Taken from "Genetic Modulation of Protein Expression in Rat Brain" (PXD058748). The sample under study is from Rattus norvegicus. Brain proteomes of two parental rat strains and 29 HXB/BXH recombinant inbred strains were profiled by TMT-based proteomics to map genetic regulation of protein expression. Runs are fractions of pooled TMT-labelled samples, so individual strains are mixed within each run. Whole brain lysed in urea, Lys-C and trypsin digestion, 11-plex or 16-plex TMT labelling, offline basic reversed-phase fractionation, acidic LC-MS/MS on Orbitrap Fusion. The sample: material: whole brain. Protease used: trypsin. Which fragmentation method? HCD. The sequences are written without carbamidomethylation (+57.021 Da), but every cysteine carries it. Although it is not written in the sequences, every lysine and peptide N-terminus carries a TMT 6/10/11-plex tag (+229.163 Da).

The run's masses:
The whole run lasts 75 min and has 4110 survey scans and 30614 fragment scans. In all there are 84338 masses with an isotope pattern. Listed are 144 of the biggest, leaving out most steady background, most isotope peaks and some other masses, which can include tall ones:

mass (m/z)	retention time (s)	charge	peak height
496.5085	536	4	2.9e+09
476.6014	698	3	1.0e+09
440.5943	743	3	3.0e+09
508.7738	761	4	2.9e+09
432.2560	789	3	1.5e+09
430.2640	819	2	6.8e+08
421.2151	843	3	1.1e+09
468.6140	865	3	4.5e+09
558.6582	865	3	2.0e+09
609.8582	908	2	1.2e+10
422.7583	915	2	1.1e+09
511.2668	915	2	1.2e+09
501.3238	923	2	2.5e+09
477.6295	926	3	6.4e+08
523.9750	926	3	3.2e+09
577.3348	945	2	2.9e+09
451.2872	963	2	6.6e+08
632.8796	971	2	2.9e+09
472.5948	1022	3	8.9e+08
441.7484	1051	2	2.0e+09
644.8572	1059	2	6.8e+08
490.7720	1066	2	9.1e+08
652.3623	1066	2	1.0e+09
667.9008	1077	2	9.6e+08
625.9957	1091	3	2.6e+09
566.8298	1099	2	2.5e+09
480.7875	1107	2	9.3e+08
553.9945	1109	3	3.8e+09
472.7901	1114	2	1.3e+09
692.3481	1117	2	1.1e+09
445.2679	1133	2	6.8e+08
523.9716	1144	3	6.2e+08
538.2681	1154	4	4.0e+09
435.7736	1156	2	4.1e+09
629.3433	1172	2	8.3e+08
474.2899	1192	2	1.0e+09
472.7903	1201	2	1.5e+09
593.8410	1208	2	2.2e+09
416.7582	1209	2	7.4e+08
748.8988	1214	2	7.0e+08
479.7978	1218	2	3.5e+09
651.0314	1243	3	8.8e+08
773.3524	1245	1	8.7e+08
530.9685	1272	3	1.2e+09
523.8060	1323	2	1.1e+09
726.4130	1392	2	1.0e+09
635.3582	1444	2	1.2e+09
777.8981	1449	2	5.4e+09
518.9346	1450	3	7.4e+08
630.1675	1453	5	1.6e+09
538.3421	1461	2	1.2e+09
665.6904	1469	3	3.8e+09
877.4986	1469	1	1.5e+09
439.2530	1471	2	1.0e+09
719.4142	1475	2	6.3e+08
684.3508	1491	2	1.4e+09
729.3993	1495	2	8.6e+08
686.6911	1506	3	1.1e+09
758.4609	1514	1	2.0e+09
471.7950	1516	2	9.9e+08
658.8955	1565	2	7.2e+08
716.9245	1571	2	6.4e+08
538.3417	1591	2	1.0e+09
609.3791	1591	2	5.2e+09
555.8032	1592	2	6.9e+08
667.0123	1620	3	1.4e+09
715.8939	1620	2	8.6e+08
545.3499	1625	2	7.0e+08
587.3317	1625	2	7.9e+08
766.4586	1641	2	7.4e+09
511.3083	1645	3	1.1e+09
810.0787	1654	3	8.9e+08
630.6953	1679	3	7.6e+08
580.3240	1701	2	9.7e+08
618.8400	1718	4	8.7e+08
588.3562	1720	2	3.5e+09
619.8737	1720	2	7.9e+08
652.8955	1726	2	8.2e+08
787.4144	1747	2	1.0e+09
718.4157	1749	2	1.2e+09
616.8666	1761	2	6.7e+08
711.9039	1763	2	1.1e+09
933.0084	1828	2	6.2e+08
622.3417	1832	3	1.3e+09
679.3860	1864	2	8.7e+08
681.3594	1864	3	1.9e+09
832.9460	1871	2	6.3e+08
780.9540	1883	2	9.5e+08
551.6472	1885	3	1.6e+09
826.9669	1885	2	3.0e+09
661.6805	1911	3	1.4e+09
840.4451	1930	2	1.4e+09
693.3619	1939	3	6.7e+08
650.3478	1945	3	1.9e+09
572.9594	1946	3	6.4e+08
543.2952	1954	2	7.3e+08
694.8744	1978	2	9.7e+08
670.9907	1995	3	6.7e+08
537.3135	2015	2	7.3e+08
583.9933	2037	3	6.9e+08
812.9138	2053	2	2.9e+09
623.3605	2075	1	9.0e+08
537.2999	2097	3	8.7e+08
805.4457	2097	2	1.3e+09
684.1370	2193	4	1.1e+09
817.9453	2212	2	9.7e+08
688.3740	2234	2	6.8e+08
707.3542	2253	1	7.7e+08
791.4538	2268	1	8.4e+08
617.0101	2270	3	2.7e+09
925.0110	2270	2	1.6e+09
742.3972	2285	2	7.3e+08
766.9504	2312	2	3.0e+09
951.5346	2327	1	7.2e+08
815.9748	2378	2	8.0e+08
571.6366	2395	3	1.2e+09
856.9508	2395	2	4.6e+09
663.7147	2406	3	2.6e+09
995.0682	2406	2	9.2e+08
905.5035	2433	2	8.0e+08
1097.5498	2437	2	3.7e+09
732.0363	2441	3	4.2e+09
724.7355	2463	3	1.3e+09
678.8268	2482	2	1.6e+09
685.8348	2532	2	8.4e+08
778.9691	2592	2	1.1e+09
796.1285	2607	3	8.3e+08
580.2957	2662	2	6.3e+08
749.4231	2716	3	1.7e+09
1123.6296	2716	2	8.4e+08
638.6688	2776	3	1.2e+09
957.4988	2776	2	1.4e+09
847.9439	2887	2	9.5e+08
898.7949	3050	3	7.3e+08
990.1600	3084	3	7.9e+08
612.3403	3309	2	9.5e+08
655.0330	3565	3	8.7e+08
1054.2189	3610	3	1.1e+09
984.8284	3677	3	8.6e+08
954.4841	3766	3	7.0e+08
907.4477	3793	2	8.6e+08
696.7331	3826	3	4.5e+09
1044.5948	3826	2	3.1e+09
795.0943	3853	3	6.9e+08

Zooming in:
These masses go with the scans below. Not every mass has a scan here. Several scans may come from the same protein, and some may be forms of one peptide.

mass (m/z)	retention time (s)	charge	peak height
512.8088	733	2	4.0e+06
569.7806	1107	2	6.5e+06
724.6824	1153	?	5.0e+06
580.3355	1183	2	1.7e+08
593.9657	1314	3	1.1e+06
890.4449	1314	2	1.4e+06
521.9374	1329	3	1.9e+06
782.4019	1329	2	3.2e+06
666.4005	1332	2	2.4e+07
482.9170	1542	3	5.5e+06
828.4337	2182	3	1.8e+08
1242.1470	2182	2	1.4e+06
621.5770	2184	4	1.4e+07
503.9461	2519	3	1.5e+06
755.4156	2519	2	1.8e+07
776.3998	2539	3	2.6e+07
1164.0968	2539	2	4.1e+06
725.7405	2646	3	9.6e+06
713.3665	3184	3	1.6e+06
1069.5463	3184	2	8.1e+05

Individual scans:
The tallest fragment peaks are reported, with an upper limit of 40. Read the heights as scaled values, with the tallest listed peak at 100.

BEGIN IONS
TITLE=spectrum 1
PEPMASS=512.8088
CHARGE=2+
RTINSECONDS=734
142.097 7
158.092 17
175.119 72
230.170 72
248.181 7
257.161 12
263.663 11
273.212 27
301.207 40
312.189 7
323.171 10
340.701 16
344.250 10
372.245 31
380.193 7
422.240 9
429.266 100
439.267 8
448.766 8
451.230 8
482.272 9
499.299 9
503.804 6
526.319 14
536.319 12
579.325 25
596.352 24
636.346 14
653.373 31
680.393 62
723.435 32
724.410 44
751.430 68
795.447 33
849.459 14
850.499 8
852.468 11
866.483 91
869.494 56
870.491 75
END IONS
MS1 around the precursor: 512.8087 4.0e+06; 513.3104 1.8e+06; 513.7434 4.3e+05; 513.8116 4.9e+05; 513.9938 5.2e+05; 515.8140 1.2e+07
Peaks accounted for: 175.119 y1 +R, 499.299 y5, 596.352 y6 +P, 653.373 y7 +G, 724.410 y8 +A, 301.207 b1 +A, 372.245 b2 +A, 429.266 b3 +G, 526.319 b4 +P, 680.393 b6 +PG, 751.430 b7 +A, 850.499 b8 +V, 158.092 y1-NH3, 257.161 y2-NH3, 482.272 y5-NH3, 579.325 y6-NH3, 636.346 y7-NH3, 273.212 a1, 344.250 a2, 723.435 a7, 503.804 prec-H2O^2+, 323.171 internal AGPP, 422.240 internal PPGAV, 230.170 tag ion
Interpretation: AAGPPGAVR, near certain

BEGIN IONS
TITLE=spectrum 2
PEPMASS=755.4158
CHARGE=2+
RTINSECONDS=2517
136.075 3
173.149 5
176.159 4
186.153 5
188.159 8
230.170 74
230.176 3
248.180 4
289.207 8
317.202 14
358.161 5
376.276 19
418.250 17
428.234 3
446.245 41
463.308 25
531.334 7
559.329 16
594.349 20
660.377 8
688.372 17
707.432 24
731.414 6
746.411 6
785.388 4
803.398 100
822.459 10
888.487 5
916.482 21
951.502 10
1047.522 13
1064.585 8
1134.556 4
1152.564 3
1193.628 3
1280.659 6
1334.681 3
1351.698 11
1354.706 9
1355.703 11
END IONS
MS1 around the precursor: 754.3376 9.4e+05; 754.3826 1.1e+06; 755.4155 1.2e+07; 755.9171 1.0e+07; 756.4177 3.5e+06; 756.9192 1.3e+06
Peaks accounted for: 376.276 y1 +K, 463.308 y2 +S, 594.349 y3 +M, 707.432 y4 +I, 822.459 y5 +D, 951.502 y6 +E, 1064.585 y7 +L, 1193.628 y8 +E, 317.202 b1 +S, 446.245 b2 +E, 559.329 b3 +L, 688.372 b4 +E, 803.398 b5 +D, 916.482 b6 +I, 1047.522 b7 +M, 1134.556 b8 +S, 428.234 b2-H2O, 785.388 b5-H2O, 289.207 a1, 418.250 a2, 531.334 a3, 660.377 a4, 888.487 a6, 746.411 prec-H2O^2+, 358.161 internal LED, 230.170 tag ion
Interpretation: SELEDIMSK, near certain

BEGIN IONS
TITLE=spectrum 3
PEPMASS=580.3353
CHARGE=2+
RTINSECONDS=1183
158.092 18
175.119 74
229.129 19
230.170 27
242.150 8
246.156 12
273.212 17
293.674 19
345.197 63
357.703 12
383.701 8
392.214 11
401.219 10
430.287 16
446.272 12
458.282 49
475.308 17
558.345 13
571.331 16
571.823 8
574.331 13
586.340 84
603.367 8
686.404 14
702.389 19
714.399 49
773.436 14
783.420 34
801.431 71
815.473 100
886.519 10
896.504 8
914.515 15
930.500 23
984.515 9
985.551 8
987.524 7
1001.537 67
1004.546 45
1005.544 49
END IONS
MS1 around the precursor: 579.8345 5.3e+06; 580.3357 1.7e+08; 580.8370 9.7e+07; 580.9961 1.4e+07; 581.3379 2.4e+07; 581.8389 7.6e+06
Peaks accounted for: 175.119 y1 +R, 246.156 y2 +A, 446.272 y4 +SI, 574.331 y5 +Q, 702.389 y6 +Q, 815.473 y7 +L, 345.197 b1 +D, 458.282 b2 +L, 586.340 b3 +Q, 714.399 b4 +Q, 801.431 b5 +S, 914.515 b6 +I, 985.551 b7 +A, 158.092 y1-NH3, 229.129 y2-NH3, 783.420 b5-H2O, 896.504 b6-H2O, 430.287 a2, 558.345 a3, 686.404 a4, 773.436 a5, 886.519 a6, 571.331 prec-H2O^2+, 571.823 prec-NH3^2+, 242.150 internal LQ, 230.170 tag ion
Interpretation: DLQQSIAR, near certain

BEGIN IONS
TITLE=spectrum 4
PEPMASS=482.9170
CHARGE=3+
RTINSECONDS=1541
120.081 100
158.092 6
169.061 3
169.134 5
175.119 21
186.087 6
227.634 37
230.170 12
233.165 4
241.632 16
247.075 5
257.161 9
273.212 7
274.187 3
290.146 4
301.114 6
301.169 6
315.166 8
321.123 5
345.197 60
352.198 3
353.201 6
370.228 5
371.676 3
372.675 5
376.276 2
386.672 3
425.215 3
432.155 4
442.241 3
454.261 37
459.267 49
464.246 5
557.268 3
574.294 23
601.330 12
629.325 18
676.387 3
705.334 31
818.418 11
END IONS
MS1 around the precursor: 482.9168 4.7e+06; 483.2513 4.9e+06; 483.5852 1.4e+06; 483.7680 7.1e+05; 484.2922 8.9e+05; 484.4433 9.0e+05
Peaks accounted for: 175.119 y1 +R, 274.187 y2 +V, 459.267 y4 +GQ, 574.294 y5 +D, 705.334 y6 +M, 818.418 y7 +L, 345.197 b1 +D, 241.632 b2^2+ +H, 629.325 b3 +F, 315.166 b3^2+, 158.092 y1-NH3, 257.161 y2-NH3, 442.241 y4-NH3, 557.268 y5-NH3, 464.246 b2-H2O, 454.261 a2, 601.330 a3, 186.087 internal GQ, 247.075 internal MD, 301.114 internal DGQ, 432.155 internal MDGQ, 120.081 F immonium, 230.170 tag ion
Interpretation: DHFLMDGQVR, near certain

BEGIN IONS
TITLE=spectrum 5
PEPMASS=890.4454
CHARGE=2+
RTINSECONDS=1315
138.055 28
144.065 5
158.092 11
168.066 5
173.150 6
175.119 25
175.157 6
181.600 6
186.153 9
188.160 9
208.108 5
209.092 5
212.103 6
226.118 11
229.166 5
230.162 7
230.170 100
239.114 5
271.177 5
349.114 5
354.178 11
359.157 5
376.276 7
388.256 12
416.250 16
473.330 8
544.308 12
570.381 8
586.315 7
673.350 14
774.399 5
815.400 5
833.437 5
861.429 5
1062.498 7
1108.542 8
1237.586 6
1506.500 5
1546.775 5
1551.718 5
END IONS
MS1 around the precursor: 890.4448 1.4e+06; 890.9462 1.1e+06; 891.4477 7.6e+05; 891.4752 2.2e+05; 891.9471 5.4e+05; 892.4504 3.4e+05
Peaks accounted for: 175.119 y1 +R, 416.250 b1 +W, 544.308 b2 +Q, 673.350 b3 +E, 774.399 b4 +T, 861.429 b5 +S, 1062.498 b7 +SN, 158.092 y1-NH3, 271.177 y2-NH3, 815.400 y7-NH3, 388.256 a1, 833.437 a5, 359.157 internal QET, 230.170 tag ion
Interpretation: WQETSSNNSQTLR, near certain

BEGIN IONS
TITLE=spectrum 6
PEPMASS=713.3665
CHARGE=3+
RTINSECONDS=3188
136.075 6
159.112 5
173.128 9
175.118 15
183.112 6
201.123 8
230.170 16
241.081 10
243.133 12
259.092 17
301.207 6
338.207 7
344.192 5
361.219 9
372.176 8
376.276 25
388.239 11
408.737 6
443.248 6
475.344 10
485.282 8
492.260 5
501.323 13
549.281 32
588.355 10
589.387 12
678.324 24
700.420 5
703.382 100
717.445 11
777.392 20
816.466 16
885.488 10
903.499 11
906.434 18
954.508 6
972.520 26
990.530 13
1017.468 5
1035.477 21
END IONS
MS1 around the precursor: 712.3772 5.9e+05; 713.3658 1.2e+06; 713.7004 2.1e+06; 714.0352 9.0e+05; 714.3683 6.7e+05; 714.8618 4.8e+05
Peaks accounted for: 175.118 y1 +R, 361.219 y3 +SV, 492.260 y4 +M, 549.281 y5 +G, 678.324 y6 +E, 777.392 y7 +V, 906.434 y8 +E, 1035.477 y9 +E, 301.207 b1 +A, 388.239 b2 +S, 501.323 b3 +L, 588.355 b4 +S, 703.382 b5 +D, 816.466 b6 +L, 903.499 b7 +S, 990.530 b8 +S, 344.192 y3-NH3, 1017.468 y9-H2O, 885.488 b7-H2O, 972.520 b8-H2O, 173.128 internal SL-CO, 183.112 internal SL-H2O, 201.123 internal SL, 241.081 internal EE-H2O, 243.133 internal LE, 259.092 internal EE, 372.176 internal LEE, 230.170 tag ion
Interpretation: ASLSDLSSLEEVEGMSVR, near certain

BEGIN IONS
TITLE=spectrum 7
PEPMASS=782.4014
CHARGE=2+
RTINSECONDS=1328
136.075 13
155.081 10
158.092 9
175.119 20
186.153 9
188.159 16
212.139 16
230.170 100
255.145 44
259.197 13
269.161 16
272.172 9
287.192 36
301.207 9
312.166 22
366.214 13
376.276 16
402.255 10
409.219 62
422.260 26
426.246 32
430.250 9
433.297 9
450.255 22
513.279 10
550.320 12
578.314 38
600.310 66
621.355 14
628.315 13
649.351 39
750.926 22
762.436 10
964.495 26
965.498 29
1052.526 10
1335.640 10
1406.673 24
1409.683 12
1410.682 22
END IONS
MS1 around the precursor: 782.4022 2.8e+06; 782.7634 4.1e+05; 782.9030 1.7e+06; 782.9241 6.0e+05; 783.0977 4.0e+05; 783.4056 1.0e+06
Peaks accounted for: 175.119 y1 +R, 272.172 y2 +P, 426.246 y4 +PG, 513.279 y5 +S, 600.310 y6 +S, 287.192 b1 +G, 450.255 b2 +Y, 578.314 b3 +Q, 649.351 b4 +A, 762.436 b5 +L, 964.495 b7 +SD, 158.092 y1-NH3, 255.145 y2-NH3, 312.166 y3-NH3, 409.219 y4-NH3, 259.197 a1, 422.260 a2, 550.320 a3, 621.355 a4, 155.081 internal PG, 136.075 Y immonium, 230.170 tag ion, 965.498 b7 isotope
Interpretation: GYQALSDSSPGPR, near certain

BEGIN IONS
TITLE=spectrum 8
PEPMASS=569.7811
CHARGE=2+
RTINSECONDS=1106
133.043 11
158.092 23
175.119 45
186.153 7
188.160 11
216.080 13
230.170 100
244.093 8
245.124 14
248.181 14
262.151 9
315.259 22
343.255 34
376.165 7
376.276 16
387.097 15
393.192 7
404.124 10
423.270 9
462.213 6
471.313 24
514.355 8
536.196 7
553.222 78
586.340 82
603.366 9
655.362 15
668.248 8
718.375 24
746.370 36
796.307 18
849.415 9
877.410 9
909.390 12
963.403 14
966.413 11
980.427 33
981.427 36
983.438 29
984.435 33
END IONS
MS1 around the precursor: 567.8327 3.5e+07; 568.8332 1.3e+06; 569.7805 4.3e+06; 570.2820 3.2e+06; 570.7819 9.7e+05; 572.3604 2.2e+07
Peaks accounted for: 175.119 y1 +R, 262.151 y2 +S, 393.192 y3 +M, 553.222 y4 +C, 668.248 y5 +D, 796.307 y6 +Q, 343.255 b1 +L, 471.313 b2 +Q, 586.340 b3 +D, 746.370 b4 +C, 877.410 b5 +M, 158.092 y1-NH3, 245.124 y2-NH3, 376.165 y3-NH3, 536.196 y4-NH3, 315.259 a1, 718.375 a4, 849.415 a5, 244.093 internal QD, 404.124 internal QDC, 133.043 C(cam) immonium, 230.170 tag ion
Interpretation: LQDCMSR, near certain

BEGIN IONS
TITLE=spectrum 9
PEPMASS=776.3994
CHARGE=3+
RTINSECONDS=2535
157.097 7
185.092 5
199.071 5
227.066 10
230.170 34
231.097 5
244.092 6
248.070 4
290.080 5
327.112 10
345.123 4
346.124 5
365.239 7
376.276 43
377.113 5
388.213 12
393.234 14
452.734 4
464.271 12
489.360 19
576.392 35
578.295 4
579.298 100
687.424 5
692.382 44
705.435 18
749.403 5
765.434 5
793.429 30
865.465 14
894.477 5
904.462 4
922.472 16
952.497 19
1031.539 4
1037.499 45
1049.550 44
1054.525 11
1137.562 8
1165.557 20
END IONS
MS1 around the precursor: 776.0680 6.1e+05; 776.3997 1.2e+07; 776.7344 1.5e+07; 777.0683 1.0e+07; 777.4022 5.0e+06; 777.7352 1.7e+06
Peaks accounted for: 376.276 y1 +K, 489.360 y2 +L, 576.392 y3 +S, 705.435 y4 +E, 865.465 y5 +C, 952.497 y6 +S, 1049.550 y7 +P, 393.234 b1 +Y, 464.271 b2 +A, 579.298 b3 +D, 692.382 b4 +L, 793.429 b5 +T, 922.472 b6 +E, 1037.499 b7 +D, 1165.557 b8 +Q, 687.424 y4-H2O, 1031.539 y7-H2O, 904.462 b6-H2O, 365.239 a1, 765.434 a5, 894.477 a6, 1137.562 a8, 157.097 internal PS-CO, 185.092 internal PS, 231.097 internal TE, 244.092 internal DQ, 248.070 internal SC, 290.080 internal CE, 327.112 internal PSC-H2O, 345.123 internal PSC, 346.124 internal TED, 377.113 internal SCE, 230.170 tag ion
Interpretation: YADLTEDQLPSCESLK, near certain

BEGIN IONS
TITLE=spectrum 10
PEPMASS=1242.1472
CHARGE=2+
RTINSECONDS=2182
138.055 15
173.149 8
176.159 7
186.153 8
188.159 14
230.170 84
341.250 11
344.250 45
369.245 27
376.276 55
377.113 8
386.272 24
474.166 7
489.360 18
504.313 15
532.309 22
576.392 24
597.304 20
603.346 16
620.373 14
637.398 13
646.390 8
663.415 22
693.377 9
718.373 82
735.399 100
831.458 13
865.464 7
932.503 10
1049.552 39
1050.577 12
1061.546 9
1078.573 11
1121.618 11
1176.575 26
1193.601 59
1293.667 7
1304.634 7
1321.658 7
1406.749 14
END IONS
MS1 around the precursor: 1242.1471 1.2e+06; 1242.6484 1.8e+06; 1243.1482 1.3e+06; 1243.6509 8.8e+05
Against scan 9, this peptide measures about 156.10 Da heavier. Shared peaks include that scan's y1, y2, y3, y5 and y7. Shifted by that mass: that scan's b2 to 620.373 (b3 here), b3 to 735.399 (b4 here), b6 to 1078.573 (b7 here), b7 to 1193.601 (b8 here), b8 to 1321.658 (b9 here).
Peaks accounted for: 376.276 y1 +K, 489.360 y2 +L, 576.392 y3 +S, 865.464 y5 +CE, 1049.552 y7 +PS, 386.272 b1 +R, 620.373 b3 +YA, 735.399 b4 +D, 1078.573 b7 +LTE, 1193.601 b8 +D, 597.304 b8^2+, 1321.658 b9 +Q, 532.309 b2-NH3, 603.346 b3-NH3, 718.373 b4-NH3, 831.458 b5-NH3, 932.503 b6-NH3, 1061.546 b7-NH3, 1176.575 b8-NH3, 1304.634 b9-NH3, 1050.577 a7, 1293.667 a9, 377.113 internal SCE, 474.166 internal PSCE, 230.170 tag ion
Interpretation: RYADLTEDQLPSCESLK, near certain

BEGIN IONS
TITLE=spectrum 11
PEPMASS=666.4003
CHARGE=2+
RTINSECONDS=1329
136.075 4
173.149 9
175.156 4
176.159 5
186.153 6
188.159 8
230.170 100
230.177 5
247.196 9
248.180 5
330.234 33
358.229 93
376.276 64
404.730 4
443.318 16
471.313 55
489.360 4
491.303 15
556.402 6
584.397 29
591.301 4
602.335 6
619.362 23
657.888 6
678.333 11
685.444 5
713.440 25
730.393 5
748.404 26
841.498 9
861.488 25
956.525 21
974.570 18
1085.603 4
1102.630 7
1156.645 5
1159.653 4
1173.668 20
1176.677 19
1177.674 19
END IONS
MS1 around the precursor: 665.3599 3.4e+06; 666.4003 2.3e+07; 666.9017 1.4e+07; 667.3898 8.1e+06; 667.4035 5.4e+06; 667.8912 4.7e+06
Peaks accounted for: 376.276 y1 +K, 491.303 y2 +D, 619.362 y3 +Q, 748.404 y4 +E, 861.488 y5 +I, 974.570 y6 +I, 358.229 b1 +Q, 471.313 b2 +I, 584.397 b3 +I, 713.440 b4 +E, 841.498 b5 +Q, 956.525 b6 +D, 602.335 y3-NH3, 730.393 y4-H2O, 330.234 a1, 443.318 a2, 556.402 a3, 685.444 a4, 657.888 prec-NH3^2+, 230.170 tag ion
Interpretation: QIIEQDK, near certain

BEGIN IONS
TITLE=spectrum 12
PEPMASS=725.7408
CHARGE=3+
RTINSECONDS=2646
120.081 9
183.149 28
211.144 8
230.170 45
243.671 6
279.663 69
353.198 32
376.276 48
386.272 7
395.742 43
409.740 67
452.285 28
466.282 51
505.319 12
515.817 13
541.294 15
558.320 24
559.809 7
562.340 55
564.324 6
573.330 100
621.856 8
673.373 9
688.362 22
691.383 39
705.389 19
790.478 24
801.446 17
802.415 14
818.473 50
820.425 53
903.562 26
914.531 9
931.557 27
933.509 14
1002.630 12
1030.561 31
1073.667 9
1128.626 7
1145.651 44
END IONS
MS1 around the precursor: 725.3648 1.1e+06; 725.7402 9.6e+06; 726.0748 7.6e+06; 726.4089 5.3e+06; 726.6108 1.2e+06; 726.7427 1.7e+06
Peaks accounted for: 376.276 y1 +K, 505.319 y2 +E, 562.340 y3 +G, 691.383 y4 +E, 820.425 y5 +E, 933.509 y6 +I, 1030.561 y7 +P, 386.272 b1 +R, 558.320 b3 +GD, 279.663 b3^2+, 705.389 b4 +F, 353.198 b4^2+, 818.473 b5 +L, 409.740 b5^2+, 931.557 b6 +I, 466.282 b6^2+, 515.817 b7^2+ +V, 1145.651 b8 +D, 573.330 b8^2+, 621.856 b9^2+ +P, 673.373 y4-H2O, 802.415 y5-H2O, 541.294 b3-NH3, 688.362 b4-NH3, 801.446 b5-NH3, 914.531 b6-NH3, 1128.626 b8-NH3, 564.324 b8-H2O^2+, 790.478 a5, 903.562 a6, 183.149 internal PI-CO, 211.144 internal PI, 120.081 F immonium, 230.170 tag ion
Interpretation: RGDFLIVDPIEEGEK, near certain

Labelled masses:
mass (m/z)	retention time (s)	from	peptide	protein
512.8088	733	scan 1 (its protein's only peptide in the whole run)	AAGPPGAVR	Pde8b (rests on one peptide)
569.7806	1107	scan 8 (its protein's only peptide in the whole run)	LQDCMSR	Exosc8 (rests on one peptide)
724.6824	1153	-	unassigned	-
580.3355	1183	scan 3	DLQQSIAR	Pdcd6ip
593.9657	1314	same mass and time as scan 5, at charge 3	WQETSSNNSQTLR	Ift122
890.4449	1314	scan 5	WQETSSNNSQTLR	Ift122
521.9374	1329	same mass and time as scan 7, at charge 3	GYQALSDSSPGPR	Sema4b
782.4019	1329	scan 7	GYQALSDSSPGPR	Sema4b
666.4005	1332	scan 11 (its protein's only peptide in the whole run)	QIIEQDK	Tjp2 (rests on one peptide)
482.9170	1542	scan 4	DHFLMDGQVR	Sema4b
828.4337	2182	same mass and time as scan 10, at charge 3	RYADLTEDQLPSCESLK	Pgam1
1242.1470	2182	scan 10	RYADLTEDQLPSCESLK	Pgam1
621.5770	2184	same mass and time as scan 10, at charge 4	RYADLTEDQLPSCESLK	Pgam1
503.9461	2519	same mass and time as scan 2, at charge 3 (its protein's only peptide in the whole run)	SELEDIMSK	Prex1 (rests on one peptide)
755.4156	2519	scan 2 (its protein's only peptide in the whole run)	SELEDIMSK	Prex1 (rests on one peptide)
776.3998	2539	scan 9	YADLTEDQLPSCESLK	Pgam1
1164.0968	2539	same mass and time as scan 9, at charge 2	YADLTEDQLPSCESLK	Pgam1
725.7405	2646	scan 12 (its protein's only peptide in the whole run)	RGDFLIVDPIEEGEK	Eif1ad (rests on one peptide)
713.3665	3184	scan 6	ASLSDLSSLEEVEGMSVR	Rnf34
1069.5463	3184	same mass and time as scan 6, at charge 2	ASLSDLSSLEEVEGMSVR	Rnf34

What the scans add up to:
- Scans 4 and 7: 2 peptides of Semaphorin 4B (Sema4b, F1LSV0). These scans cover residues 543-552 and 903-915 of its 954 residues.
- Scans 9 and 10: 2 peptides of Phosphoglycerate mutase 1 (Pgam1, P25113). These scans cover residues 141-157 of its 254 residues.